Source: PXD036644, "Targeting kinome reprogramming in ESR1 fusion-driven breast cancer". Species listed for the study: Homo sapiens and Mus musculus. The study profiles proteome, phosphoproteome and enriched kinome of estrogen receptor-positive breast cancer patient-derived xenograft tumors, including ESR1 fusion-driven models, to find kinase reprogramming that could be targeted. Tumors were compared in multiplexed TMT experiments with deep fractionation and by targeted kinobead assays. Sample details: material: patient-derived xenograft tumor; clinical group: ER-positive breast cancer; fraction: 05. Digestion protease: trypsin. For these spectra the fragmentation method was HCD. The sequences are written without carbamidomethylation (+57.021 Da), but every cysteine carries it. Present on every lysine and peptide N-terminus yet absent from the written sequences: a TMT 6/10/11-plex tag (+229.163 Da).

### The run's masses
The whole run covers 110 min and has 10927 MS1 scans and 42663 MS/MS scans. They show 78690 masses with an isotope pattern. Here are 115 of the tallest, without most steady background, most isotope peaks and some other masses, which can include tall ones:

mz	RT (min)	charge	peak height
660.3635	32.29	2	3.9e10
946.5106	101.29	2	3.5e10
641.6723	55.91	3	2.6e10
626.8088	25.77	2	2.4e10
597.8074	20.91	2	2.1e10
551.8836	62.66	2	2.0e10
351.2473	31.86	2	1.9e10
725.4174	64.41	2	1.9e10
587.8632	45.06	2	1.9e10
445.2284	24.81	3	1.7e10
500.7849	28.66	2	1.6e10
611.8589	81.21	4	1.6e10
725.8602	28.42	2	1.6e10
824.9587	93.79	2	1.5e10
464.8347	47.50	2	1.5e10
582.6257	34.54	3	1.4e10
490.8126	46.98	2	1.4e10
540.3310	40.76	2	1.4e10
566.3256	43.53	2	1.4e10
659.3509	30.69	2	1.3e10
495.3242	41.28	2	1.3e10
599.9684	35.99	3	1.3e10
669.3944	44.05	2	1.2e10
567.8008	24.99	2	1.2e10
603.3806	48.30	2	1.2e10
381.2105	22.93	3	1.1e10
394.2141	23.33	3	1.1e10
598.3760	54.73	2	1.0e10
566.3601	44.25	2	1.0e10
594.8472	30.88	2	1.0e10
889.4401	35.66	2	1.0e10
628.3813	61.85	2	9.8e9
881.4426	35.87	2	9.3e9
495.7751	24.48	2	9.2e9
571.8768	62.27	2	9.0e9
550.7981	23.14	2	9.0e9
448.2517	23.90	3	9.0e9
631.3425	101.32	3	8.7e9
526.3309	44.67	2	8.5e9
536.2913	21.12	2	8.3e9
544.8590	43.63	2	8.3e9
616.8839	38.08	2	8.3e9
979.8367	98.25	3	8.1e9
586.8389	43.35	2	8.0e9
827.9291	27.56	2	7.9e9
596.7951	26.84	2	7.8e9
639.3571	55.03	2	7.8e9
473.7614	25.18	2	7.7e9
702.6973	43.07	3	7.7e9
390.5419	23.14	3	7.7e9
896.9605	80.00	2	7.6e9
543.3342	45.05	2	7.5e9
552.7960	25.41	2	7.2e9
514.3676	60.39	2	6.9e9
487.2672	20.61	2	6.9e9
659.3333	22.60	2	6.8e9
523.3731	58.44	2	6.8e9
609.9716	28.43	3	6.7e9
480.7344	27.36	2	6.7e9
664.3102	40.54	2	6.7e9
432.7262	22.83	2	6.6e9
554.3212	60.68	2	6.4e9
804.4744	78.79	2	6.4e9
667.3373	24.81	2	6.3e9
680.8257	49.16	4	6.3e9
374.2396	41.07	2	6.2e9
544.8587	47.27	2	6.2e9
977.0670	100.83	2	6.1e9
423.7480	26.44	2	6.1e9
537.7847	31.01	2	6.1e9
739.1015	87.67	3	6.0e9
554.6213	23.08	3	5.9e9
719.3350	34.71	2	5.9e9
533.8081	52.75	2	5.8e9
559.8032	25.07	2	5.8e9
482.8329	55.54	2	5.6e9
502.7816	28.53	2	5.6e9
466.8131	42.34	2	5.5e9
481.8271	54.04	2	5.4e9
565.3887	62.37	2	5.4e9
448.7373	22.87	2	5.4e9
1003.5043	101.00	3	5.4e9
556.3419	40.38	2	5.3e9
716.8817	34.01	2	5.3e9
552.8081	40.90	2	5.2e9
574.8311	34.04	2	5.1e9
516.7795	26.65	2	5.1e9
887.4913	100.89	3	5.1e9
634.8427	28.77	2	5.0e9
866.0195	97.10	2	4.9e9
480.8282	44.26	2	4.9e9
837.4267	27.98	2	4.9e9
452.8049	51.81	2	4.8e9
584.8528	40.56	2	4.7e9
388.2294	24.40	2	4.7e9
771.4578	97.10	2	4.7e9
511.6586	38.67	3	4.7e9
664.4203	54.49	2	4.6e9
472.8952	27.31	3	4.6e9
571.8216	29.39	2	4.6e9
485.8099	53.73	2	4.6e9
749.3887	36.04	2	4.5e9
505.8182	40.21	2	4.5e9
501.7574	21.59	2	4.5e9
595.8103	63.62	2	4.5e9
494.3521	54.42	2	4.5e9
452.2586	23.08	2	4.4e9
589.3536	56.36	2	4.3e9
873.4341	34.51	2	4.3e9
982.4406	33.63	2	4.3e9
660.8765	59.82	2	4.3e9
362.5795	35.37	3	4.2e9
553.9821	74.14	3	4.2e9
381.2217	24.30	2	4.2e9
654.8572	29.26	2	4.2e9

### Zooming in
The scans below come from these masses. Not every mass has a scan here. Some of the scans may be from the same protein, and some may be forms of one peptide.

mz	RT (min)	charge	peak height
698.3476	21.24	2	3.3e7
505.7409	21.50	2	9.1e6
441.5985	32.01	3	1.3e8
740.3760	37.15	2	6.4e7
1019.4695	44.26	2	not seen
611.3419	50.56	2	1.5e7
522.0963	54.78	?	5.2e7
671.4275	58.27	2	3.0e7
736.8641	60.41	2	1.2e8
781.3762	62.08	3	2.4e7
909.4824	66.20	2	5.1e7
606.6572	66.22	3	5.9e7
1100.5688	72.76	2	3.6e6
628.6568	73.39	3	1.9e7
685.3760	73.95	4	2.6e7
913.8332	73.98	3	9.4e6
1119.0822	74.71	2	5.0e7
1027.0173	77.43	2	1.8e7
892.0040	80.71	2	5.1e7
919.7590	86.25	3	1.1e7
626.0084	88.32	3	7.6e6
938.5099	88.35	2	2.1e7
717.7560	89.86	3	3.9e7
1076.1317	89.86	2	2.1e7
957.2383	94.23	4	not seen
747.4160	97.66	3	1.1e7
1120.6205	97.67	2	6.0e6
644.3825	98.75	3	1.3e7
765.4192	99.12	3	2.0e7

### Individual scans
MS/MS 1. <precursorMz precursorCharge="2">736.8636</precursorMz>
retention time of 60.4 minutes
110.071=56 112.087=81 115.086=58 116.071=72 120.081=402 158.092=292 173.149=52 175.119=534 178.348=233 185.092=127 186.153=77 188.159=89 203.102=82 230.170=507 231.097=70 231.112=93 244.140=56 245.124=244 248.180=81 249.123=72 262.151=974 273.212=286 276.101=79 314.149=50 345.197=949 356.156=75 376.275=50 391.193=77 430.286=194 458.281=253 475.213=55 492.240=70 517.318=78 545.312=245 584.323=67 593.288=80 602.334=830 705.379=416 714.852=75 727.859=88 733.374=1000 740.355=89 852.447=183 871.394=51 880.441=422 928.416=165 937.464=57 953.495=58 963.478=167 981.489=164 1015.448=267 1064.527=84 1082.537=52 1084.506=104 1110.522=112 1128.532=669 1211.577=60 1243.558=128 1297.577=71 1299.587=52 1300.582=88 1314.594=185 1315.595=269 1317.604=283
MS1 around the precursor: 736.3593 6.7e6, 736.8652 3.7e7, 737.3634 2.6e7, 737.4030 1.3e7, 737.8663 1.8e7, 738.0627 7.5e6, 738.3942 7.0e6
Top hit: DLSGMFTTESR
Estimated confidence: very high, 99%
Protein: Cleavage and polyadenylation specificity factor subunit 1 (CPSF1, Q10570)
Peaks accounted for:
* 112.087 = imm. R-NH3
* 120.081 = imm. F
* 158.092 = y1-NH3
* 175.119 = y1
* 185.092 = int TT-H2O
* 203.102 = int TT
* 230.170 = intact tag
* 231.097 = int TE
* 231.112 = int FT-H2O
* 244.140 = y2-H2O
* 245.124 = y2-NH3
* 249.123 = int FT
* 262.151 = y2
* 276.101 = int SGM
* 345.197 = b1
* 391.193 = y3
* 430.286 = a2
* 458.281 = b2
* 475.213 = y4-NH3
* 492.240 = y4
* 517.318 = a3
* 545.312 = b3
* 584.323 = b4-H2O
* 593.288 = y5
* 602.334 = b4
* 705.379 = a5
* 727.859 = precursor-H2O(2+)
* 733.374 = b5
* 740.355 = y6
* 852.447 = a6
* 871.394 = y7
* 880.441 = b6
* 928.416 = y8
* 953.495 = a7
* 963.478 = b7-H2O
* 981.489 = b7
* 1015.448 = y9
* 1064.527 = b8-H2O
* 1082.537 = b8
* 1110.522 = y10-H2O
* 1128.532 = y10
* 1211.577 = b9

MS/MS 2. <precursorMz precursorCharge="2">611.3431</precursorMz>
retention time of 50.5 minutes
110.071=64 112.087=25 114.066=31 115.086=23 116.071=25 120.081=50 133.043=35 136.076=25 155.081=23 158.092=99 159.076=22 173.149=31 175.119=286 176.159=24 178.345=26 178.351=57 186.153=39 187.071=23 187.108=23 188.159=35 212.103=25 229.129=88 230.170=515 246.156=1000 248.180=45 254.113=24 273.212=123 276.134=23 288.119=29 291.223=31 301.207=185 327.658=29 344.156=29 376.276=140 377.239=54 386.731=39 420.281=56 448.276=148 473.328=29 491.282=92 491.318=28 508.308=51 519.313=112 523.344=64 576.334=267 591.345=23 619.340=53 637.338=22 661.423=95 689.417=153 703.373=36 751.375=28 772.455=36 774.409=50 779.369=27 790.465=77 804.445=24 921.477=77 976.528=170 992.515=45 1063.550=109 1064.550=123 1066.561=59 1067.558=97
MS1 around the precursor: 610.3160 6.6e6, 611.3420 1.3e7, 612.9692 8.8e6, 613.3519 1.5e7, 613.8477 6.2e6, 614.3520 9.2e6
Top hit: AFAGLTADAR
Estimated confidence: very high, 99%
Protein: Proteasome subunit alpha type-7 (PSMA7, O14818) (or a close relative)
Peaks accounted for:
* 112.087 = imm. R-NH3
* 120.081 = imm. F
* 158.092 = y1-NH3
* 159.076 = int AD-CO
* 175.119 = y1
* 187.071 = int AD
* 229.129 = y2-NH3
* 230.170 = intact tag
* 246.156 = y2
* 273.212 = a1
* 276.134 = int FAG
* 288.119 = int TAD
* 301.207 = b1
* 344.156 = y3-NH3
* 420.281 = a2
* 448.276 = b2
* 491.318 = a3
* 519.313 = b3
* 576.334 = b4
* 661.423 = a5
* 689.417 = b5
* 703.373 = y7
* 772.455 = b6-H2O
* 774.409 = y8
* 790.465 = b6
* 921.477 = y9
* 976.528 = b8

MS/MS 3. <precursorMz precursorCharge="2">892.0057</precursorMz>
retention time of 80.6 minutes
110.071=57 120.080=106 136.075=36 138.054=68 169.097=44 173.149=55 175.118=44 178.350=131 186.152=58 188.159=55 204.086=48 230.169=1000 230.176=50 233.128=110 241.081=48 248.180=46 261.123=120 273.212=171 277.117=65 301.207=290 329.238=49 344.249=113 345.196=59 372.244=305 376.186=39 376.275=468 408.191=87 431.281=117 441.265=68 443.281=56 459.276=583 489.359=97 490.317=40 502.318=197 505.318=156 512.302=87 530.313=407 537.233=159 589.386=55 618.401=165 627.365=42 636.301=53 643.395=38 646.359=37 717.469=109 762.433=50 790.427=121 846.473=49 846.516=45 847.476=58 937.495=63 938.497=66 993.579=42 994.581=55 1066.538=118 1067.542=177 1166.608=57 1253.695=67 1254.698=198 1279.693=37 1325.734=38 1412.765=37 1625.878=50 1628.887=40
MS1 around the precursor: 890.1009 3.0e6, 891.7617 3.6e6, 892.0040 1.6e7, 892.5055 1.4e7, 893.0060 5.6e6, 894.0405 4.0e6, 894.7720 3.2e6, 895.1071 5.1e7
Top hit: AASAPYFEVLEK
Estimated confidence: very high, 99%
Protein: Gamma-tubulin complex component 2 (TUBGCP2, Q9BSJ2)
Peaks accounted for:
* 120.080 = imm. F
* 136.075 = imm. Y
* 169.097 = int AP
* 230.169 = intact tag
* 233.128 = int PY-CO
* 261.123 = int PY
* 273.212 = a1
* 277.117 = int FE
* 301.207 = b1
* 344.249 = a2
* 372.244 = b2
* 376.186 = int FEV
* 376.275 = y1
* 408.191 = int PYF
* 431.281 = a3
* 441.265 = b3-H2O
* 459.276 = b3
* 502.318 = a4
* 505.318 = y2
* 512.302 = b4-H2O
* 530.313 = b4
* 537.233 = int PYFE
* 618.401 = y3
* 627.365 = b5
* 636.301 = int PYFEV
* 717.469 = y4
* 762.433 = a6
* 790.427 = b6
* 846.516 = y5
* 937.495 = b7
* 938.497 = b7 isotope
* 993.579 = y6
* 1066.538 = b8
* 1253.695 = y8

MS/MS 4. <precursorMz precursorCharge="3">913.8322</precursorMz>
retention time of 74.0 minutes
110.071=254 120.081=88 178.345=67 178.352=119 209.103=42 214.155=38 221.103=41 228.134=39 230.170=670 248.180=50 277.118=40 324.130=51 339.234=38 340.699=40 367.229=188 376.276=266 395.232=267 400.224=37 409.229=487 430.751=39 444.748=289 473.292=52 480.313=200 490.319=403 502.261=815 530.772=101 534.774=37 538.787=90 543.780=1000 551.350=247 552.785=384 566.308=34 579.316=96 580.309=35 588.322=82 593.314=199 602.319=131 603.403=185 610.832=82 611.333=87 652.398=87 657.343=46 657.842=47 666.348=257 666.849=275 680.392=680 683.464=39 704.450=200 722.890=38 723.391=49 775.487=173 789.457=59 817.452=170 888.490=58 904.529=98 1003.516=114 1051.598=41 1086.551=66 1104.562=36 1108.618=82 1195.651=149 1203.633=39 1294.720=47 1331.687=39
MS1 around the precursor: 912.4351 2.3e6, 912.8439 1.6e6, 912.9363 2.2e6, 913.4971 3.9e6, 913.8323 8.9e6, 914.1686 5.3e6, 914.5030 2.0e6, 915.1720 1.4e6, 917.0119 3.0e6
Top hit: HLAEHADTVQLVSGFEATINK isolated at M+1
Estimated confidence: very high, 99%
Protein: Gamma-tubulin complex component 2 (TUBGCP2, Q9BSJ2)
Peaks accounted for:
* 110.071 = imm. H
* 120.081 = imm. F
* 209.103 = int HA
* 228.134 = int VQ
* 230.170 = intact tag
* 277.118 = int FE
* 324.130 = int HAD
* 339.234 = a1
* 340.699 = b4(2+)
* 367.229 = b1
* 376.276 = y1
* 400.224 = b5-H2O(2+)
* 409.229 = b5(2+)
* 444.748 = b6(2+)
* 473.292 = y2-NH3
* 480.313 = b2
* 490.319 = y2
* 502.261 = b7(2+)
* 543.780 = b8-H2O(2+)
* 551.350 = b3
* 552.785 = b8(2+)
* 593.314 = b9-H2O(2+)
* 602.319 = b9(2+)
* 603.403 = y3
* 652.398 = a4
* 657.343 = b10-H2O(2+)
* 657.842 = b10-H2O(2+) isotope
* 666.348 = b10(2+)
* 666.849 = b10(2+) isotope
* 680.392 = b4
* 704.450 = y4
* 722.890 = b11(2+)
* 723.391 = b11(2+) isotope
* 775.487 = y5
* 789.457 = a5
* 817.452 = b5
* 888.490 = b6
* 904.529 = y6
* 1003.516 = b7
* 1051.598 = y7
* 1086.551 = b8-H2O
* 1104.562 = b8
* 1108.618 = y8
* 1195.651 = y9
* 1203.633 = b9
* 1294.720 = y10
* 1331.687 = b10

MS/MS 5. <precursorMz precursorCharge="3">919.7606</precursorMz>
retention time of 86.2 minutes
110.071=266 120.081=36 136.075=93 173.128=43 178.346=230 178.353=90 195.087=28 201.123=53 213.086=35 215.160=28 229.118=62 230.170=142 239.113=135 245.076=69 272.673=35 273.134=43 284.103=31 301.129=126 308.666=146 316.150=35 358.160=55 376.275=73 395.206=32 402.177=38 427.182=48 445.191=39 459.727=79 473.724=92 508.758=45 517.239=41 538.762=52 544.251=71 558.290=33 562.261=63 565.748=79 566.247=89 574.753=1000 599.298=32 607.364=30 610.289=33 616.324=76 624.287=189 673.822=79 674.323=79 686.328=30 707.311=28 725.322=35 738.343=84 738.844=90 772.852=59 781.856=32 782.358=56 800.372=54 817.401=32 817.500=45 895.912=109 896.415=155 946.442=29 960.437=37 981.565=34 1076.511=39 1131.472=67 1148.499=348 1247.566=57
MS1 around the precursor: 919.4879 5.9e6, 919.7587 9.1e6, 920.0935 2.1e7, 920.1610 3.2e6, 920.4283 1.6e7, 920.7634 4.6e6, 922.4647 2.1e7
Top hit: RDDSNESDVVESLDEIYHTGTF
Estimated confidence: very high, 99%
Protein: Lon protease homolog, mitochondrial (LONP1, P36776)
Peaks accounted for:
* 110.071 = imm. H
* 120.081 = imm. F
* 136.075 = imm. Y
* 173.128 = int SL-CO
* 201.123 = int SL
* 229.118 = int VE
* 230.170 = intact tag
* 239.113 = int HT
* 245.076 = int DE
* 273.134 = int YH-CO
* 301.129 = int YH
* 308.666 = b3(2+)
* 316.150 = int VES
* 358.160 = int LDE
* 402.177 = int YHT
* 445.191 = int ESLD
* 473.724 = b6(2+)
* 517.239 = b7(2+)
* 544.251 = y5-H2O
* 562.261 = y5
* 565.748 = b8-H2O(2+)
* 566.247 = b8-H2O(2+) isotope
* 574.753 = b8(2+)
* 599.298 = b3-NH3
* 616.324 = b3
* 624.287 = b9(2+)
* 673.822 = b10(2+)
* 674.323 = b10(2+) isotope
* 686.328 = b4-NH3
* 707.311 = y6-H2O
* 725.322 = y6
* 738.343 = b11(2+)
* 738.844 = b11(2+) isotope
* 772.852 = b12-H2O(2+)
* 781.856 = b12(2+)
* 782.358 = b12(2+) isotope
* 800.372 = b5-NH3
* 817.401 = b5
* 895.912 = b14(2+)
* 896.415 = b14(2+) isotope
* 946.442 = b6
* 960.437 = b15(2+)
* 1131.472 = b8-NH3
* 1148.499 = b8
* 1247.566 = b9

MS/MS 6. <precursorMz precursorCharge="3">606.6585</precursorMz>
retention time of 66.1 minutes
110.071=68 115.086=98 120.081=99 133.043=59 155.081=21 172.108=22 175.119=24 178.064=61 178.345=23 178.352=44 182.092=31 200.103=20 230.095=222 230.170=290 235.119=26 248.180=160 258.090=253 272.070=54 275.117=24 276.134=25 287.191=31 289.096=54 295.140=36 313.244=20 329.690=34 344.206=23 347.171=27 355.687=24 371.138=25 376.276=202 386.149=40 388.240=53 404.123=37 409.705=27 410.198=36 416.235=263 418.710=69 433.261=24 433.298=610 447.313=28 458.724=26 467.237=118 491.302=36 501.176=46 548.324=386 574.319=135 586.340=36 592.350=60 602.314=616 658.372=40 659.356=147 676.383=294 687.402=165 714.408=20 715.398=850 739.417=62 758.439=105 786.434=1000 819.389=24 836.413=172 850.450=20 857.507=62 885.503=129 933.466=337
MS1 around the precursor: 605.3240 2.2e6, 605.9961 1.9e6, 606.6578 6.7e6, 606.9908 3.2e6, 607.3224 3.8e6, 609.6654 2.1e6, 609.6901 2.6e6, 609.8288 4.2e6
Top hit: GEWLAVPCQDGK
Estimated confidence: very high, 99%
Protein: Histidine ammonia-lyase (Hal, P35492, Mus musculus)
Peaks accounted for:
* 133.043 = imm. C(cam)
* 230.095 = int PC-CO
* 230.170 = intact tag
* 258.090 = int PC
* 287.191 = b1
* 289.096 = int CQ
* 329.690 = y4-H2O(2+)
* 376.276 = y1
* 386.149 = int PCQ
* 388.240 = a2
* 404.123 = int CQD
* 409.705 = y5-H2O(2+)
* 410.198 = y5-NH3(2+)
* 416.235 = b2
* 418.710 = y5(2+)
* 433.298 = y2
* 458.724 = y6-NH3(2+)
* 467.237 = y6(2+)
* 501.176 = int PCQD
* 548.324 = y3
* 574.319 = a3
* 602.314 = b3
* 658.372 = y4-H2O
* 659.356 = y4-NH3
* 676.383 = y4
* 687.402 = a4
* 715.398 = b4
* 758.439 = a5
* 786.434 = b5
* 819.389 = y5-NH3
* 836.413 = y5
* 857.507 = a6
* 885.503 = b6
* 933.466 = y6

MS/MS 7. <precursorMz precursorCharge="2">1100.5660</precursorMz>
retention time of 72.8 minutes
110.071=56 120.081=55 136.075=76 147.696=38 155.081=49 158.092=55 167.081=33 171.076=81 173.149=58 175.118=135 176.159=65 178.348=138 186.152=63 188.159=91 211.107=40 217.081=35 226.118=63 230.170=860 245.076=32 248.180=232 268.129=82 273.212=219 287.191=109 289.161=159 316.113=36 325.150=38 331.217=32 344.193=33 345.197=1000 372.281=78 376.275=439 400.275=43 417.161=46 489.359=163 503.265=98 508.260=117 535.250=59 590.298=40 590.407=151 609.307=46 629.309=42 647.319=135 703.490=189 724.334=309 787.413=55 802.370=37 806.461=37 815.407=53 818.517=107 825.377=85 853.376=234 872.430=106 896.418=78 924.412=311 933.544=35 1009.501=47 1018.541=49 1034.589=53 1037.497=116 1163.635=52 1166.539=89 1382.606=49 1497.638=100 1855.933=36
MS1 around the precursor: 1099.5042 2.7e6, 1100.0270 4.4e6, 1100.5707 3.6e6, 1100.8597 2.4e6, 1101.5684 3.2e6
Top hit: N(+0.98)YTDEAIETDDLTIK
Estimated confidence: very high, 99%
Protein: Proteasome subunit alpha type-7 (PSMA7, O14818)
Peaks accounted for:
* 136.075 = imm. Y
* 217.081 = int TD
* 230.170 = intact tag
* 245.076 = int DE
* 316.113 = int DEA
* 345.197 = b1
* 376.275 = y1
* 417.161 = int TDEA
* 489.359 = y2
* 508.260 = b2
* 590.407 = y3
* 609.307 = b3
* 703.490 = y4
* 724.334 = b4
* 787.413 = y12-H2O(2+)
* 818.517 = y5
* 825.377 = a5
* 853.376 = b5
* 896.418 = a6
* 924.412 = b6
* 933.544 = y6
* 1009.501 = a7
* 1034.589 = y7
* 1037.497 = b7
* 1163.635 = y8
* 1166.539 = b8
* 1382.606 = b10
* 1497.638 = b11
* 1855.933 = y14

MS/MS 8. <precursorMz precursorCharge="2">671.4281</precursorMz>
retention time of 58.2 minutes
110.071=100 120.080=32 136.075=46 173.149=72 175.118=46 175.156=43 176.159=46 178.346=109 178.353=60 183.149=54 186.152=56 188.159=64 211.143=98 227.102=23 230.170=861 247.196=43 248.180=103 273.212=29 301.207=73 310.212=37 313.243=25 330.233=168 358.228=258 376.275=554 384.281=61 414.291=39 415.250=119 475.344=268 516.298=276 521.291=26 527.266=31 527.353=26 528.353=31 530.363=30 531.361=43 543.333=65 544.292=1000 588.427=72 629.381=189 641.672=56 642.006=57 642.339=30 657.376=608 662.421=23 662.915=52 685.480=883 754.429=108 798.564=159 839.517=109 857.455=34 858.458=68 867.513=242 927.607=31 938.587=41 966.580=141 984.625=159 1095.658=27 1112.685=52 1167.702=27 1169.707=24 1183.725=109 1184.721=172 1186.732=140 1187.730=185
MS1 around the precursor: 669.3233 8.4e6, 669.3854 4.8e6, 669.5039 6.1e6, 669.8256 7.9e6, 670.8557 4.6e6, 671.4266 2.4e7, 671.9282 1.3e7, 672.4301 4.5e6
Top hit: QGELPLVK
Estimated confidence: very high, 99%
Protein: Cleavage and polyadenylation specificity factor subunit 1 (CPSF1, Q10570)
Peaks accounted for:
* 183.149 = int LP-CO
* 211.143 = int LP
* 230.170 = intact tag
* 310.212 = int PLV
* 330.233 = a1
* 358.228 = b1
* 376.275 = y1
* 415.250 = b2
* 475.344 = y2
* 516.298 = a3
* 527.266 = b3-NH3
* 544.292 = b3
* 588.427 = y3
* 629.381 = a4
* 657.376 = b4
* 662.421 = precursor-H2O(2+)
* 662.915 = precursor-NH3(2+)
* 685.480 = y4
* 754.429 = b5
* 798.564 = y5
* 839.517 = a6
* 867.513 = b6
* 927.607 = y6
* 938.587 = a7
* 966.580 = b7
* 984.625 = y7

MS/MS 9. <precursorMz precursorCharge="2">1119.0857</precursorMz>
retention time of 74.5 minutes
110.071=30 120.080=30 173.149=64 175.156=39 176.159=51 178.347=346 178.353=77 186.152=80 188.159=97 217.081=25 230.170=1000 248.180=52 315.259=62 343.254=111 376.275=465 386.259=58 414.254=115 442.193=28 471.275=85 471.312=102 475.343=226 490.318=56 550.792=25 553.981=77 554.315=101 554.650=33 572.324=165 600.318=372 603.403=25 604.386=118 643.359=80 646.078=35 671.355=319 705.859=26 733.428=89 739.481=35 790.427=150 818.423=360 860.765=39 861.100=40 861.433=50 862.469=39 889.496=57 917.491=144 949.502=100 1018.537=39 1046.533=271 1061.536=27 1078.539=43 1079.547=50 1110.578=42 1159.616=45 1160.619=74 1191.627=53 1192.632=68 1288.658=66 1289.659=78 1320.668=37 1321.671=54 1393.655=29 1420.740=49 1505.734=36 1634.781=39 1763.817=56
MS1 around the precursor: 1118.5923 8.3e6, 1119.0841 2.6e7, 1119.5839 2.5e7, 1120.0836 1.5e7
Top hit: PSGEAFVELESEEEVK
Estimated confidence: very high, 99%
Protein: Heterogeneous nuclear ribonucleoprotein H2 (HNRNPH2, P55795)
Peaks accounted for:
* 120.080 = imm. F
* 217.081 = int ES
* 230.170 = intact tag
* 376.275 = y1
* 386.259 = a2
* 414.254 = b2
* 471.275 = b3
* 475.343 = y2
* 572.324 = a4
* 600.318 = b4
* 604.386 = y3
* 643.359 = a5
* 671.355 = b5
* 733.428 = y4
* 790.427 = a6
* 818.423 = b6
* 862.469 = y5
* 889.496 = a7
* 917.491 = b7
* 949.502 = y6
* 1018.537 = a8
* 1046.533 = b8
* 1078.539 = y7
* 1079.547 = y7 isotope
* 1159.616 = b9
* 1191.627 = y8
* 1192.632 = y8 isotope
* 1288.658 = b10
* 1289.659 = b10 isotope
* 1320.668 = y9
* 1321.671 = y9 isotope

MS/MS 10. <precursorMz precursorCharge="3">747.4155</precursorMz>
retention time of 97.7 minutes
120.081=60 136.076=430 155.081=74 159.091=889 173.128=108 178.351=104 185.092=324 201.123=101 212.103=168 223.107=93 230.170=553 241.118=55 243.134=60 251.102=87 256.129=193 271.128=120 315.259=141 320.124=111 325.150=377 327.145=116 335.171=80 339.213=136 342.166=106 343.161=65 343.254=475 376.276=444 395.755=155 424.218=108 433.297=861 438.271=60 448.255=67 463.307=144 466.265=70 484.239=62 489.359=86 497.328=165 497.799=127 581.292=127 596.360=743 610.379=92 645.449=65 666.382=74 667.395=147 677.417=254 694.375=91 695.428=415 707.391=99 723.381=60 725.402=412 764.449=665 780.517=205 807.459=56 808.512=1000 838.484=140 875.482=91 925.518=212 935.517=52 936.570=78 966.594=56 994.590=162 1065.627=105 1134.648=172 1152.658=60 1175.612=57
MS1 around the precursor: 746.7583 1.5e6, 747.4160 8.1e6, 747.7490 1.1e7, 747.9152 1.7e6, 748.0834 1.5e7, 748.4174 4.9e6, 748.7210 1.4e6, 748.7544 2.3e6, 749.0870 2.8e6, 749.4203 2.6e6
Top hit: LPGPTLWASYSLEYGK
Estimated confidence: very high, 99%
Protein: Adenine phosphoribosyltransferase (APRT, P07741)
Peaks accounted for:
* 136.076 = imm. Y
* 155.081 = int PG
* 159.091 = imm. W
* 173.128 = int SL-CO
* 201.123 = int SL
* 223.107 = int SY-CO
* 230.170 = intact tag
* 243.134 = int LE
* 251.102 = int SY
* 256.129 = int GPT
* 315.259 = a1
* 343.254 = b1
* 376.276 = y1
* 433.297 = y2
* 466.265 = int PGPTL
* 497.328 = b3
* 596.360 = y3
* 677.417 = b5-H2O
* 695.428 = b5
* 707.391 = y4-H2O
* 725.402 = y4
* 780.517 = a6
* 808.512 = b6
* 838.484 = y5
* 925.518 = y6
* 966.594 = a7
* 994.590 = b7
* 1065.627 = b8
* 1134.648 = b9-H2O
* 1152.658 = b9
* 1175.612 = y8

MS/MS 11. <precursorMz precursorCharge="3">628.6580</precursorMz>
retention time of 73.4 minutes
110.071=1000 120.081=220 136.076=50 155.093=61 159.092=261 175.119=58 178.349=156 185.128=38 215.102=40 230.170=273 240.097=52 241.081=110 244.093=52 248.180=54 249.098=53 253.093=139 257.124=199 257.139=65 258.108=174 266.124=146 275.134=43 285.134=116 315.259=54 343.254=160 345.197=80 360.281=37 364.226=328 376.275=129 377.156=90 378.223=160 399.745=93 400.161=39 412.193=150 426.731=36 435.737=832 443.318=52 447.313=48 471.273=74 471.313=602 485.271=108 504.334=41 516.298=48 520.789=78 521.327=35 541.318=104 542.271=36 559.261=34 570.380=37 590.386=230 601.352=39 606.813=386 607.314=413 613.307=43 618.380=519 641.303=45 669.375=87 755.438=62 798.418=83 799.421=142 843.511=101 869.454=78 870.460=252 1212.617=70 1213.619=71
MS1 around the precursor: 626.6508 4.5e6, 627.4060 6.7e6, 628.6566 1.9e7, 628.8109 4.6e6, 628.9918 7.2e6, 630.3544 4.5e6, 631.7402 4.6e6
Top hit: LQFHDVAGDIFHQQ
Estimated confidence: very high, 99%
Protein: Glucose-6-phosphate 1-dehydrogenase (G6PD, P11413)
Peaks accounted for:
* 110.071 = imm. H
* 120.081 = imm. F
* 215.102 = int DV
* 230.170 = intact tag
* 244.093 = int AGD
* 253.093 = int HD
* 257.124 = y2-H2O
* 257.139 = int FH-CO
* 258.108 = y2-NH3
* 266.124 = int HQ
* 275.134 = y2
* 285.134 = int FH
* 315.259 = a1
* 343.254 = b1
* 378.223 = b4(2+)
* 400.161 = int FHD
* 412.193 = y3
* 426.731 = b5-H2O(2+)
* 435.737 = b5(2+)
* 443.318 = a2
* 471.313 = b2
* 485.271 = b6(2+)
* 520.789 = b7(2+)
* 559.261 = y4
* 590.386 = a3
* 601.352 = b3-NH3
* 606.813 = b9(2+)
* 607.314 = b9(2+) isotope
* 618.380 = b3
* 755.438 = b4
* 869.454 = b13(2+)
* 870.460 = b5
* 1212.617 = b9
* 1213.619 = b9 isotope

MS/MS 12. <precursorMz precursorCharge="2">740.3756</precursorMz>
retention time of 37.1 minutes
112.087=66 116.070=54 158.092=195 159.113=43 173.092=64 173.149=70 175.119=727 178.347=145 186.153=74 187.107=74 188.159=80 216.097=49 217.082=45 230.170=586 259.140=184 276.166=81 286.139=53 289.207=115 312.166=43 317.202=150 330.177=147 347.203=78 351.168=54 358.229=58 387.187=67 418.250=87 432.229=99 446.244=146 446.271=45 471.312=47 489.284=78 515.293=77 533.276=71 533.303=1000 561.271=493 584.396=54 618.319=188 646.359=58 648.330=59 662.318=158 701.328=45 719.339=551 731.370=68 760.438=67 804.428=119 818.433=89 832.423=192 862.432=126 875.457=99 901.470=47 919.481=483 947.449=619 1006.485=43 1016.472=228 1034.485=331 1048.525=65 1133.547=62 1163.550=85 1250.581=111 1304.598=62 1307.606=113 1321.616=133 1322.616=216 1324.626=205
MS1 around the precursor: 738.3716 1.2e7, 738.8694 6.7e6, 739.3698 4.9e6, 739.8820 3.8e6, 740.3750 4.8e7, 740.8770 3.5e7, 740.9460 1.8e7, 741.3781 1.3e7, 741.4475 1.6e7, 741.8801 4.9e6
Top hit: SEDTGLDSVATR
Estimated confidence: very high, 99%
Protein: Ubiquitin carboxyl-terminal hydrolase 19 (USP19, O94966)
Peaks accounted for:
* 112.087 = imm. R-NH3
* 158.092 = y1-NH3
* 159.113 = int SV-CO
* 173.092 = int AT
* 175.119 = y1
* 187.107 = int SV
* 217.082 = int DT
* 230.170 = intact tag
* 259.140 = y2-NH3
* 276.166 = y2
* 286.139 = int GLD
* 289.207 = a1
* 317.202 = b1
* 330.177 = y3-NH3
* 347.203 = y3
* 387.187 = int DTGL
* 418.250 = a2
* 446.244 = b2
* 446.271 = y4
* 515.293 = y5-H2O
* 533.276 = a3
* 533.303 = y5
* 561.271 = b3
* 648.330 = y6
* 662.318 = b4
* 701.328 = b5-H2O
* 719.339 = b5
* 731.370 = precursor-H2O(2+)
* 804.428 = a6
* 818.433 = y8
* 832.423 = b6
* 901.470 = y9-H2O
* 919.481 = y9
* 947.449 = b7
* 1006.485 = a8
* 1016.472 = b8-H2O
* 1034.485 = b8
* 1133.547 = b9
* 1163.550 = y11

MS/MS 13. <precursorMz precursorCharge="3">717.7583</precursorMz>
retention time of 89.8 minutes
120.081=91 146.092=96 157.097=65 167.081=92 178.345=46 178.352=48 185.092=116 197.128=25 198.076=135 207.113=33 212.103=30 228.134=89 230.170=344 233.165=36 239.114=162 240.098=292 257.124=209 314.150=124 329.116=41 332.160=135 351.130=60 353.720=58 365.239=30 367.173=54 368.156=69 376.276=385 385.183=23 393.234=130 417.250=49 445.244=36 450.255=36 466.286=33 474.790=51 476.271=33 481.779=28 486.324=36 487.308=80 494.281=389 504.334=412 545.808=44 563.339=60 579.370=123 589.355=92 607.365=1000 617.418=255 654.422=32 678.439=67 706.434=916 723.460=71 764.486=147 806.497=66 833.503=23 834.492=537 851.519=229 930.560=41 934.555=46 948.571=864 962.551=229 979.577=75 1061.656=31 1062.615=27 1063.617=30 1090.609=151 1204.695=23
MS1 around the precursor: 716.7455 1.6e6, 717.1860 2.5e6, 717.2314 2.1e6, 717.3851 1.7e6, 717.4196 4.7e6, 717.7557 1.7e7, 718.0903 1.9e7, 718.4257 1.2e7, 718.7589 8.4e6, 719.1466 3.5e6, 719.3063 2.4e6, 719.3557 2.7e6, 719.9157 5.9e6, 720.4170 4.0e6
Top hit: YTIVQQQIPSFLQK
Estimated confidence: very high, 99%
Protein: Gamma-tubulin complex component 2 (TUBGCP2, Q9BSJ2)
Peaks accounted for:
* 120.081 = imm. F
* 157.097 = int PS-CO
* 167.081 = int PS-H2O
* 185.092 = int PS
* 228.134 = int VQ
* 230.170 = intact tag
* 257.124 = int QQ
* 314.150 = int PSF-H2O
* 332.160 = int PSF
* 365.239 = a1
* 376.276 = y1
* 385.183 = int QQQ
* 393.234 = b1
* 445.244 = int IPSF
* 466.286 = a2
* 474.790 = y6(2+)
* 476.271 = b2-H2O
* 486.324 = y2-H2O
* 487.308 = y2-NH3
* 494.281 = b2
* 504.334 = y2
* 579.370 = a3
* 589.355 = b3-H2O
* 607.365 = b3
* 617.418 = y3
* 678.439 = a4
* 706.434 = b4
* 764.486 = y4
* 806.497 = a5
* 833.503 = y5-H2O
* 834.492 = b5
* 851.519 = y5
* 930.560 = y6-H2O
* 934.555 = a6
* 948.571 = y6
* 962.551 = b6
* 1061.656 = y7
* 1062.615 = a7
* 1063.617 = a7 isotope
* 1090.609 = b7

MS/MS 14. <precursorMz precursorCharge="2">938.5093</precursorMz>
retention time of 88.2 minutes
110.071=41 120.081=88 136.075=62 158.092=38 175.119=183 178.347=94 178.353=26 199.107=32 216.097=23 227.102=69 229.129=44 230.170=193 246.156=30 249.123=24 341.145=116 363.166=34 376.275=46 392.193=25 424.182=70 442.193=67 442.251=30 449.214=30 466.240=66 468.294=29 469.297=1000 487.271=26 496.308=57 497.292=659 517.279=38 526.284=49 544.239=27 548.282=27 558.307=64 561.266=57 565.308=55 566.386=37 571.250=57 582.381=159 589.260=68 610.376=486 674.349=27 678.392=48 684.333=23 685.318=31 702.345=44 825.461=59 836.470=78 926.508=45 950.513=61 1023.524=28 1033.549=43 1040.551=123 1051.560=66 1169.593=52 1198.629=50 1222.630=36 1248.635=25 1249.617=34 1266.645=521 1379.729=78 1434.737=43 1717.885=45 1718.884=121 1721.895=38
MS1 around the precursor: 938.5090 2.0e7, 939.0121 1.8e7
Top hit: D(-18.01)GLLPENTFIVGYAR
Estimated confidence: high, 85%
Alternatives: anything else - very low, 15%
Protein: Glucose-6-phosphate 1-dehydrogenase (G6PD, P11413)
Peaks accounted for:
* 120.081 = imm. F
* 136.075 = imm. Y
* 158.092 = y1-NH3
* 175.119 = y1
* 199.107 = int PE-CO
* 216.097 = int NT
* 227.102 = int PE
* 229.129 = y2-NH3
* 230.170 = intact tag
* 246.156 = y2
* 249.123 = int TF
* 341.145 = int PEN
* 363.166 = int NTF
* 392.193 = y3-NH3
* 442.193 = int PENT
* 449.214 = y4-NH3
* 466.240 = y4
* 469.297 = a3
* 497.292 = b3
* 548.282 = y5-NH3
* 565.308 = y5
* 582.381 = a4
* 589.260 = int PENTF
* 610.376 = b4
* 678.392 = y6
* 702.345 = int PENTFI
* 825.461 = y7
* 836.470 = b6
* 926.508 = y8
* 950.513 = b7
* 1023.524 = y9-NH3
* 1033.549 = b8-H2O
* 1040.551 = y9
* 1051.560 = b8
* 1169.593 = y10
* 1198.629 = b9
* 1248.635 = y11-H2O
* 1249.617 = y11-NH3
* 1266.645 = y11
* 1379.729 = y12

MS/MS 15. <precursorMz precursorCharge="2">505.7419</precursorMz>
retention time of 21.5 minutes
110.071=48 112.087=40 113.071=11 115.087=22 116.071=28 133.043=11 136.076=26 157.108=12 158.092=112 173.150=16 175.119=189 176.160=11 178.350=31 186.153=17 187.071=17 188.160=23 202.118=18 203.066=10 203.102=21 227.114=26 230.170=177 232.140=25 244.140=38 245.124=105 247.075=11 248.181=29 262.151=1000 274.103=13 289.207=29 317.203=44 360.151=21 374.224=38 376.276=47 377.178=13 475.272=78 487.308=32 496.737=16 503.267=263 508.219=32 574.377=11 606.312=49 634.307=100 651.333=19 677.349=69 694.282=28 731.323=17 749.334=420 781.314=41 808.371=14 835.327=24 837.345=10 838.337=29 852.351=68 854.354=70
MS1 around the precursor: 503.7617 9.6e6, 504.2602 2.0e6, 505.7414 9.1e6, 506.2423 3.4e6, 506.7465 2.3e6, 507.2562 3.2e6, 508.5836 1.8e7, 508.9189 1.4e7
Top hit: SGEMDSR
Estimated confidence: very high, 99%
Protein: F-BAR and double SH3 domains protein 1 (FCHSD1, Q86WN1)
Peaks accounted for:
* 112.087 = imm. R-NH3
* 157.108 = y1-H2O
* 158.092 = y1-NH3
* 175.119 = y1
* 187.071 = int GE
* 203.066 = int DS
* 230.170 = intact tag
* 244.140 = y2-H2O
* 245.124 = y2-NH3
* 247.075 = int MD
* 262.151 = y2
* 289.207 = a1
* 317.203 = b1
* 360.151 = y3-NH3
* 374.224 = b2
* 377.178 = y3
* 475.272 = a3
* 496.737 = precursor-H2O(2+)
* 503.267 = b3
* 508.219 = y4
* 606.312 = a4
* 634.307 = b4
* 694.282 = y6
* 731.323 = b5-H2O
* 749.334 = b5

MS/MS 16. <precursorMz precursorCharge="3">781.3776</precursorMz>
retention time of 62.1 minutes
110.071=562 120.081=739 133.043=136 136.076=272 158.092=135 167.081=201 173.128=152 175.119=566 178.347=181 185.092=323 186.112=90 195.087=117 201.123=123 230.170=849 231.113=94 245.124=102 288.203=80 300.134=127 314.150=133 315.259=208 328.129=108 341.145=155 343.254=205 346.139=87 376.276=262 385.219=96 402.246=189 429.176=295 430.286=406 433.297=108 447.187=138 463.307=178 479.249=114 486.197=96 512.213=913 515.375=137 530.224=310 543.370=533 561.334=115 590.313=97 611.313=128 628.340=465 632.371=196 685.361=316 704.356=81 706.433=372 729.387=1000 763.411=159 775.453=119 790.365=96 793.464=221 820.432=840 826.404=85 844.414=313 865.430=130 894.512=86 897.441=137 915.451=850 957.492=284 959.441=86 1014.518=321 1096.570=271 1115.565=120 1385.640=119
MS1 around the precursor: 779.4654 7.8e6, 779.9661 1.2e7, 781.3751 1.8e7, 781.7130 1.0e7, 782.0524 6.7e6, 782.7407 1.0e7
Top hit: LSIYSTSDCEHGMASVISR
Estimated confidence: very high, 99%
Protein: Gamma-tubulin complex component 2 (TUBGCP2, Q9BSJ2)
Peaks accounted for:
* 110.071 = imm. H
* 133.043 = imm. C(cam)
* 136.076 = imm. Y
* 158.092 = y1-NH3
* 175.119 = y1
* 230.170 = intact tag
* 245.124 = y2-NH3
* 315.259 = a1
* 343.254 = b1
* 430.286 = b2
* 479.249 = y9(2+)
* 515.375 = a3
* 543.370 = b3
* 561.334 = y5
* 632.371 = y6
* 706.433 = b4
* 763.411 = y7
* 775.453 = b5-H2O
* 790.365 = b12(2+)
* 793.464 = b5
* 820.432 = y8
* 894.512 = b6
* 957.492 = y9
* 1096.570 = b8
* 1385.640 = b10

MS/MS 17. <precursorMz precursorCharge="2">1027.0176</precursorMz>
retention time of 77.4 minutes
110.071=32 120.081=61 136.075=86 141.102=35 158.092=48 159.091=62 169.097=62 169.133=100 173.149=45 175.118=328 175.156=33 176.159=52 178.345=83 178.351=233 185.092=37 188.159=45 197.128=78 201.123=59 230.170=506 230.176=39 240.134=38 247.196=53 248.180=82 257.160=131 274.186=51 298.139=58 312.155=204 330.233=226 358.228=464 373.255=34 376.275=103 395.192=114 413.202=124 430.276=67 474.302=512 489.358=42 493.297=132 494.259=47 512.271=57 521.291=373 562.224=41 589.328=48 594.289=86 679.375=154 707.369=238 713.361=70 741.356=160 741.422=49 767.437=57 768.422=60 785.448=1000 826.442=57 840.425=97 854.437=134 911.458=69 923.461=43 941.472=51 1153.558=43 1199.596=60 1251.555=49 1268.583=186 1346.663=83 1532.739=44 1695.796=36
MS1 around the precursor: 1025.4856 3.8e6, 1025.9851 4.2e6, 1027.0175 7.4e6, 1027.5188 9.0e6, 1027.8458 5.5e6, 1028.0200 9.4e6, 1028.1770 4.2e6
Top hit: QYWFGNQDPVDTVVR
Estimated confidence: very high, 99%
Protein: Zinc finger FYVE domain-containing protein 1 (ZFYVE1, Q9HBF4)
Peaks accounted for:
* 120.081 = imm. F
* 136.075 = imm. Y
* 158.092 = y1-NH3
* 159.091 = imm. W
* 169.133 = int PV-CO
* 175.118 = y1
* 197.128 = int PV
* 201.123 = int TV
* 230.170 = intact tag
* 257.160 = y2-NH3
* 274.186 = y2
* 312.155 = int DPV
* 330.233 = a1
* 358.228 = b1
* 373.255 = y3
* 413.202 = int PVDT
* 474.302 = y4
* 493.297 = a2
* 512.271 = int PVDTV
* 521.291 = b2
* 589.328 = y5
* 679.375 = a3
* 707.369 = b3
* 767.437 = y7-H2O
* 768.422 = y7-NH3
* 785.448 = y7
* 826.442 = a4
* 854.437 = b4
* 911.458 = b5
* 1153.558 = b7
* 1199.596 = y11
* 1251.555 = b8-NH3
* 1268.583 = b8
* 1346.663 = y12
* 1532.739 = y13
* 1695.796 = y14

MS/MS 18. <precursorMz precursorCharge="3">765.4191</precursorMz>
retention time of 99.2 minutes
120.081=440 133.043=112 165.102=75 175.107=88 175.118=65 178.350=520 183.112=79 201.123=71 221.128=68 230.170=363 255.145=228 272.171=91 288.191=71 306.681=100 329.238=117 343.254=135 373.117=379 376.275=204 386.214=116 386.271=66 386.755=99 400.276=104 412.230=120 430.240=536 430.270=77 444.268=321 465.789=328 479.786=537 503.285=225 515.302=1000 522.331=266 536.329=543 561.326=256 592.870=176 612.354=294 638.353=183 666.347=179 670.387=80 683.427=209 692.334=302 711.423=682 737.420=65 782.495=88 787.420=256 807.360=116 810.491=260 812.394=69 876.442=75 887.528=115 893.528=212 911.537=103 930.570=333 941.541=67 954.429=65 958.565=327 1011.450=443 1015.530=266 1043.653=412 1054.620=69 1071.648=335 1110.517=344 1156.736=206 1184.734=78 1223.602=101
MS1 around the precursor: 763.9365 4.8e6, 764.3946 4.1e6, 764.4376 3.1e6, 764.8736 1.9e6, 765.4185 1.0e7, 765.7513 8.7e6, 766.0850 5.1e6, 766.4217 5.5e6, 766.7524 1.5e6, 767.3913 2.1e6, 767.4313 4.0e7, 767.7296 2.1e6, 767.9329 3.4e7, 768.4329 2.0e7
Top hit: RPFGISALIVGFDFDGTPR
Estimated confidence: very high, 99%
Protein: Proteasome subunit alpha type-7 (PSMA7, O14818)
Peaks accounted for:
* 120.081 = imm. F
* 175.118 = y1
* 230.170 = intact tag
* 255.145 = y2-NH3
* 272.171 = y2
* 386.271 = b1
* 412.230 = y4-H2O
* 430.240 = y4
* 444.268 = b6(2+)
* 479.786 = b7(2+)
* 536.329 = b8(2+)
* 592.870 = b9(2+)
* 670.387 = b4-NH3
* 692.334 = y6
* 807.360 = y7
* 887.528 = b6
* 930.570 = a7
* 941.541 = b7-NH3
* 954.429 = y8
* 958.565 = b7
* 1011.450 = y9
* 1043.653 = a8
* 1054.620 = b8-NH3
* 1071.648 = b8
* 1110.517 = y10
* 1156.736 = a9
* 1184.734 = b9
* 1223.602 = y11

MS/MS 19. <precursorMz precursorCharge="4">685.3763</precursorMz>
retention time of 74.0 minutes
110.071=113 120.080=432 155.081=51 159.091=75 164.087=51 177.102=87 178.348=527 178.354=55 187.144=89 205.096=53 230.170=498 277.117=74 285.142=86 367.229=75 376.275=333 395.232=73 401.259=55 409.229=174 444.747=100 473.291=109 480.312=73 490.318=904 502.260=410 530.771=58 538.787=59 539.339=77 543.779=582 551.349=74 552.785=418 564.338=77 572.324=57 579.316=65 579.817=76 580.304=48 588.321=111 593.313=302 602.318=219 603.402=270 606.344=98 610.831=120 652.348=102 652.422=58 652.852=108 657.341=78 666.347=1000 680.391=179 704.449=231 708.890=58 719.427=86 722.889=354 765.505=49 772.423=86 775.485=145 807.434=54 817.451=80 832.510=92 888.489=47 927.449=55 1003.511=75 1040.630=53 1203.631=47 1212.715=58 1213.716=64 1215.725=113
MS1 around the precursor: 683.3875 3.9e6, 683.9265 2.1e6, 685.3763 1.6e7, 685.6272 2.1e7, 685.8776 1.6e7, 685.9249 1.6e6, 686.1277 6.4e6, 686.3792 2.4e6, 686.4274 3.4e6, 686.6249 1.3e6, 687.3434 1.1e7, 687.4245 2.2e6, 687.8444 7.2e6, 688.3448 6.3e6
Top hit: HLAEHADTVQLVSGFEATINK
Estimated confidence: very high, 99%
Protein: Gamma-tubulin complex component 2 (TUBGCP2, Q9BSJ2)
Peaks accounted for:
* 110.071 = imm. H
* 120.080 = imm. F
* 177.102 = int GF-CO
* 205.096 = int GF
* 230.170 = intact tag
* 277.117 = int FE
* 367.229 = b1
* 376.275 = y1
* 409.229 = b5(2+)
* 444.747 = b6(2+)
* 473.291 = y2-NH3
* 480.312 = b2
* 490.318 = y2
* 502.260 = b7(2+)
* 543.779 = b8-H2O(2+)
* 551.349 = b3
* 552.785 = b8(2+)
* 593.313 = b9-H2O(2+)
* 602.318 = b9(2+)
* 603.402 = y3
* 657.341 = b10-H2O(2+)
* 666.347 = b10(2+)
* 680.391 = b4
* 704.449 = y4
* 722.889 = b11(2+)
* 772.423 = b12(2+)
* 775.485 = y5
* 807.434 = b13-NH3(2+)
* 817.451 = b5
* 888.489 = b6
* 1003.511 = b7
* 1203.631 = b9

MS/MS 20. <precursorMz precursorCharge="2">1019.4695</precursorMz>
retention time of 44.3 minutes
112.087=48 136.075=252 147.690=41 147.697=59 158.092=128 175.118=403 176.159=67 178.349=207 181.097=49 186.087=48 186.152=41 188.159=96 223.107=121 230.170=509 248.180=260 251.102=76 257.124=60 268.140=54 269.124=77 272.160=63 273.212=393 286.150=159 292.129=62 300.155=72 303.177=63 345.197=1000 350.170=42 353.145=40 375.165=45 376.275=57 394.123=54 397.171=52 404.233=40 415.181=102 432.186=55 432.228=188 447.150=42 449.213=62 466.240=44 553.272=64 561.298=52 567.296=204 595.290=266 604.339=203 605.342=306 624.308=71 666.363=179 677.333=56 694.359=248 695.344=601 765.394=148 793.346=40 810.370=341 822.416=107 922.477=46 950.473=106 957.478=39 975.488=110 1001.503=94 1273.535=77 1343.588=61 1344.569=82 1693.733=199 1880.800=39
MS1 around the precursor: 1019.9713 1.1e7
Top hit: N(+0.98)SYVAGQYDDAASYQR
Estimated confidence: very high, 99%
Protein: Glucose-6-phosphate 1-dehydrogenase (G6PD, P11413)
Peaks accounted for:
* 112.087 = imm. R-NH3
* 136.075 = imm. Y
* 158.092 = y1-NH3
* 175.118 = y1
* 186.087 = int GQ
* 223.107 = int SY-CO
* 230.170 = intact tag
* 251.102 = int SY
* 257.124 = int AGQ
* 286.150 = y2-NH3
* 292.129 = int QY
* 303.177 = y2
* 345.197 = b1
* 350.170 = int SYV
* 394.123 = int YDD
* 404.233 = a2
* 432.228 = b2
* 449.213 = y3-NH3
* 466.240 = y3
* 553.272 = y4
* 567.296 = a3
* 595.290 = b3
* 624.308 = y5
* 666.363 = a4
* 677.333 = b4-NH3
* 694.359 = b4
* 695.344 = y6
* 765.394 = b5
* 793.346 = y7-NH3
* 810.370 = y7
* 822.416 = b6
* 922.477 = a7
* 950.473 = b7
* 1273.535 = y11
* 1343.588 = b10
* 1344.569 = y12
* 1693.733 = y15

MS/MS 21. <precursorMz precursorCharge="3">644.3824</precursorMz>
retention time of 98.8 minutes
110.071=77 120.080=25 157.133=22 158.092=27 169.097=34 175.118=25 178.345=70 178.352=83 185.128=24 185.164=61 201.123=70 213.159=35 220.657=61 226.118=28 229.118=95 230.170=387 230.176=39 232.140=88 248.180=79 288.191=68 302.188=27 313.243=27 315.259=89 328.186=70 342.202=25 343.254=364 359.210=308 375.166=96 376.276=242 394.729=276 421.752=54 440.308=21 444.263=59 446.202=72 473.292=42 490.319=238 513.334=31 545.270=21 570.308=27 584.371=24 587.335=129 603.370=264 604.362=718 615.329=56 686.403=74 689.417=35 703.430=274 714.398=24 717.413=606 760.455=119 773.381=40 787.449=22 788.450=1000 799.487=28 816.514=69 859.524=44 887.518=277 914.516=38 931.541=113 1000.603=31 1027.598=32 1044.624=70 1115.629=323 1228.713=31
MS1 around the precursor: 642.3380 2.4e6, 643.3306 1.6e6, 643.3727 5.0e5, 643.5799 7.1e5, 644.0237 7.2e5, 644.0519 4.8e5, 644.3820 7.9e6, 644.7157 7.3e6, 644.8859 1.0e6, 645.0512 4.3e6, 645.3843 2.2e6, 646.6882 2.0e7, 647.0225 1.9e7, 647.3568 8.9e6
Top hit: IPYNAVLDLVNNK
Estimated confidence: very high, 99%
Protein: Sulfhydryl oxidase 2 (QSOX2, Q6ZRP7)
Peaks accounted for:
* 185.164 = int VL-CO
* 201.123 = int LD-CO
* 213.159 = int VL
* 229.118 = int LD
* 230.170 = intact tag
* 315.259 = a1
* 328.186 = int VLD
* 342.202 = int LDL
* 343.254 = b1
* 375.166 = int PYN
* 376.276 = y1
* 440.308 = b2
* 446.202 = int PYNA
* 473.292 = y2-NH3
* 490.319 = y2
* 545.270 = int PYNAV
* 587.335 = y3-NH3
* 603.370 = b3
* 604.362 = y3
* 686.403 = y4-NH3
* 689.417 = a4
* 703.430 = y4
* 717.413 = b4
* 760.455 = a5
* 788.450 = b5
* 799.487 = y5-NH3
* 816.514 = y5
* 859.524 = a6
* 887.518 = b6
* 914.516 = y6-NH3
* 931.541 = y6
* 1000.603 = b7
* 1027.598 = y7-NH3
* 1044.624 = y7
* 1115.629 = b8
* 1228.713 = b9

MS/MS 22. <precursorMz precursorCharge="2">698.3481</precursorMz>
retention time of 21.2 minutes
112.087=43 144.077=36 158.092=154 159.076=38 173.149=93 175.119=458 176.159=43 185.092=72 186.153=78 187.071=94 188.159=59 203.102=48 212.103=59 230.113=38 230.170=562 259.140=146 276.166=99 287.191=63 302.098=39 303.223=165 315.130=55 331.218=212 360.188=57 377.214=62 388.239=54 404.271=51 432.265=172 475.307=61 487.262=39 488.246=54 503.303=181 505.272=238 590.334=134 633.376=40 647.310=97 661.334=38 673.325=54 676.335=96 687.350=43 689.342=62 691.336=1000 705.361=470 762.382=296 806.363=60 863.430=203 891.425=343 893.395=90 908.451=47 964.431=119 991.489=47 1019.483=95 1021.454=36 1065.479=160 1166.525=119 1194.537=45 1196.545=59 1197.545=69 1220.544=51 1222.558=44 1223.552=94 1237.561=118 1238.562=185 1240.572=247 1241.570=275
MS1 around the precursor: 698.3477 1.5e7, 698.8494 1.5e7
Top hit: TTASDGEQTTR
Estimated confidence: very high, 99%
Protein: Metallophosphoesterase 1 (MPPE1, Q53F39)
Peaks accounted for:
* 112.087 = imm. R-NH3
* 158.092 = y1-NH3
* 159.076 = int AS
* 175.119 = y1
* 185.092 = int TT-H2O
* 187.071 = int GE
* 203.102 = int TT
* 212.103 = int QT-H2O
* 230.113 = int QT
* 230.170 = intact tag
* 259.140 = y2-NH3
* 276.166 = y2
* 302.098 = int DGE
* 303.223 = a1
* 315.130 = int GEQ
* 331.218 = b1
* 360.188 = y3-NH3
* 377.214 = y3
* 404.271 = a2
* 432.265 = b2
* 475.307 = a3
* 487.262 = y4-H2O
* 488.246 = y4-NH3
* 503.303 = b3
* 505.272 = y4
* 590.334 = b4
* 673.325 = y6-H2O
* 687.350 = b5-H2O
* 689.342 = precursor-H2O(2+)
* 691.336 = y6
* 705.361 = b5
* 762.382 = b6
* 806.363 = y7
* 863.430 = a7
* 891.425 = b7
* 893.395 = y8
* 964.431 = y9
* 991.489 = a8
* 1019.483 = b8
* 1065.479 = y10

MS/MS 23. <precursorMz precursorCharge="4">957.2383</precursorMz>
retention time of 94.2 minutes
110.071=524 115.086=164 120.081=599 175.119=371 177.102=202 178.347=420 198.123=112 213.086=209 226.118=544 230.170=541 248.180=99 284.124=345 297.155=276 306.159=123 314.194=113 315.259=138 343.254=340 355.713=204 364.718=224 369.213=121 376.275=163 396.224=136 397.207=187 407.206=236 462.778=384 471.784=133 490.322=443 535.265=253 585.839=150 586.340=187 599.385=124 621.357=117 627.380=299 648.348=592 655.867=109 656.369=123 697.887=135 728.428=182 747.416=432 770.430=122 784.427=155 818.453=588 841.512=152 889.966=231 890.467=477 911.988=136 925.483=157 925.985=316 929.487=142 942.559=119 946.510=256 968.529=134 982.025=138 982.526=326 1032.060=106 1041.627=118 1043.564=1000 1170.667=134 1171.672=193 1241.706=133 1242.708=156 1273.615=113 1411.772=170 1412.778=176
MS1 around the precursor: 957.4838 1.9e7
Top hit: LFHTLTVEASTHPDALVGTGFEDDPQAVLQTMR
Estimated confidence: very high, 99%
Protein: Sulfhydryl oxidase 2 (QSOX2, Q6ZRP7)
Peaks accounted for:
* 110.071 = imm. H
* 120.081 = imm. F
* 175.119 = y1
* 198.123 = int PQ-CO
* 213.086 = int PD
* 226.118 = int PQ
* 230.170 = intact tag
* 284.124 = int PDA
* 297.155 = int PQA
* 306.159 = y2
* 314.194 = b3(2+)
* 315.259 = a1
* 343.254 = b1
* 355.713 = b4-H2O(2+)
* 364.718 = b4(2+)
* 396.224 = int PQAV
* 397.207 = int PDAL
* 407.206 = y3
* 462.778 = b6-H2O(2+)
* 471.784 = b6(2+)
* 490.322 = b2
* 535.265 = y4
* 585.839 = b8(2+)
* 586.340 = b8(2+) isotope
* 599.385 = a3
* 621.357 = b9(2+)
* 627.380 = b3
* 648.348 = y5
* 655.867 = b10-H2O(2+)
* 656.369 = b10-H2O(2+) isotope
* 728.428 = b4
* 747.416 = y6
* 818.453 = y7
* 841.512 = b5
* 889.966 = b14(2+)
* 890.467 = b14(2+) isotope
* 925.483 = b15(2+)
* 925.985 = b15(2+) isotope
* 929.487 = y8-NH3
* 942.559 = b6
* 946.510 = y8
* 982.025 = b16(2+)
* 1041.627 = b7
* 1043.564 = y9
* 1170.667 = b8
* 1171.672 = b8 isotope
* 1241.706 = b9
* 1242.708 = b9 isotope
* 1273.615 = y11
* 1411.772 = b11-H2O
* 1412.778 = b11-H2O isotope

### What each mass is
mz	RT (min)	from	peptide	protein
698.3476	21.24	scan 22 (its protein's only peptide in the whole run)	TTASDGEQTTR	MPPE1 (rests on one peptide)
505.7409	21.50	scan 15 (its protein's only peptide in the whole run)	SGEMDSR	FCHSD1 (rests on one peptide)
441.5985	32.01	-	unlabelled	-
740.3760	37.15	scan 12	SEDTGLDSVATR	USP19
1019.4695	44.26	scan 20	N(+0.98)SYVAGQYDDAASYQR	G6PD
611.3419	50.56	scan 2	AFAGLTADAR	PSMA7 (or a close relative)
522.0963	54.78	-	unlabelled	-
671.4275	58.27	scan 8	QGELPLVK	CPSF1
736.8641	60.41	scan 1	DLSGMFTTESR	CPSF1
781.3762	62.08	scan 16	LSIYSTSDCEHGMASVISR	TUBGCP2
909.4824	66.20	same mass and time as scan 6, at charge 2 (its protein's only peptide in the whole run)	GEWLAVPCQDGK	Hal (rests on one peptide)
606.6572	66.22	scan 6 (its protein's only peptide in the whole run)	GEWLAVPCQDGK	Hal (rests on one peptide)
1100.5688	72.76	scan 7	N(+0.98)YTDEAIETDDLTIK	PSMA7
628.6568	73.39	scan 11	LQFHDVAGDIFHQQ	G6PD
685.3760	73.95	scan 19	HLAEHADTVQLVSGFEATINK	TUBGCP2
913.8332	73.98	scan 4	HLAEHADTVQLVSGFEATINK isolated at M+1	TUBGCP2
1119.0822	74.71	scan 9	PSGEAFVELESEEEVK	HNRNPH2
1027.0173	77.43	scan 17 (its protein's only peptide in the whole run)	QYWFGNQDPVDTVVR	ZFYVE1 (rests on one peptide)
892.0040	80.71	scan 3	AASAPYFEVLEK	TUBGCP2
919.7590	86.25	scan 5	RDDSNESDVVESLDEIYHTGTF	LONP1
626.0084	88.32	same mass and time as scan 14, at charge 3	D(-18.01)GLLPENTFIVGYAR	G6PD
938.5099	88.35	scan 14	D(-18.01)GLLPENTFIVGYAR	G6PD
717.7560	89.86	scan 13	YTIVQQQIPSFLQK	TUBGCP2
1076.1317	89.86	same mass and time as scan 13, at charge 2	YTIVQQQIPSFLQK	TUBGCP2
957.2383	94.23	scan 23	LFHTLTVEASTHPDALVGTGFEDDPQAVLQTMR	QSOX2
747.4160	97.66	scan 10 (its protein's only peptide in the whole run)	LPGPTLWASYSLEYGK	APRT (rests on one peptide)
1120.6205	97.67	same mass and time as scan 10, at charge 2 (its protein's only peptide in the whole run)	LPGPTLWASYSLEYGK	APRT (rests on one peptide)
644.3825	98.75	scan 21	IPYNAVLDLVNNK	QSOX2
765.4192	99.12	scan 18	RPFGISALIVGFDFDGTPR	PSMA7

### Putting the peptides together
- Scans 1 and 8: 2 peptides of Cleavage and polyadenylation specificity factor subunit 1 (CPSF1, Q10570). These scans cover residues 703-713 and 840-847 of its 1443 residues.
- Scans 2, 7 and 18: 3 peptides of Proteasome subunit alpha type-7 (PSMA7, O14818). These scans cover residues 72-81, 125-143 and 175-189 of its 248 residues. 1 of the peptides could also come from a close relative.
- Scans 3, 4, 13, 16 and 19: 4 peptides of Gamma-tubulin complex component 2 (TUBGCP2, Q9BSJ2). These scans cover residues 382-393, 432-445, 804-824 and 840-858 of its 902 residues.
- Scans 11, 14 and 20: 3 peptides of Glucose-6-phosphate 1-dehydrogenase (G6PD, P11413). These scans cover residues 58-72, 105-120 and 371-384 of its 515 residues.
- Scans 21 and 23: 2 peptides of Sulfhydryl oxidase 2 (QSOX2, Q6ZRP7). These scans cover residues 389-401 and 435-467 of its 698 residues.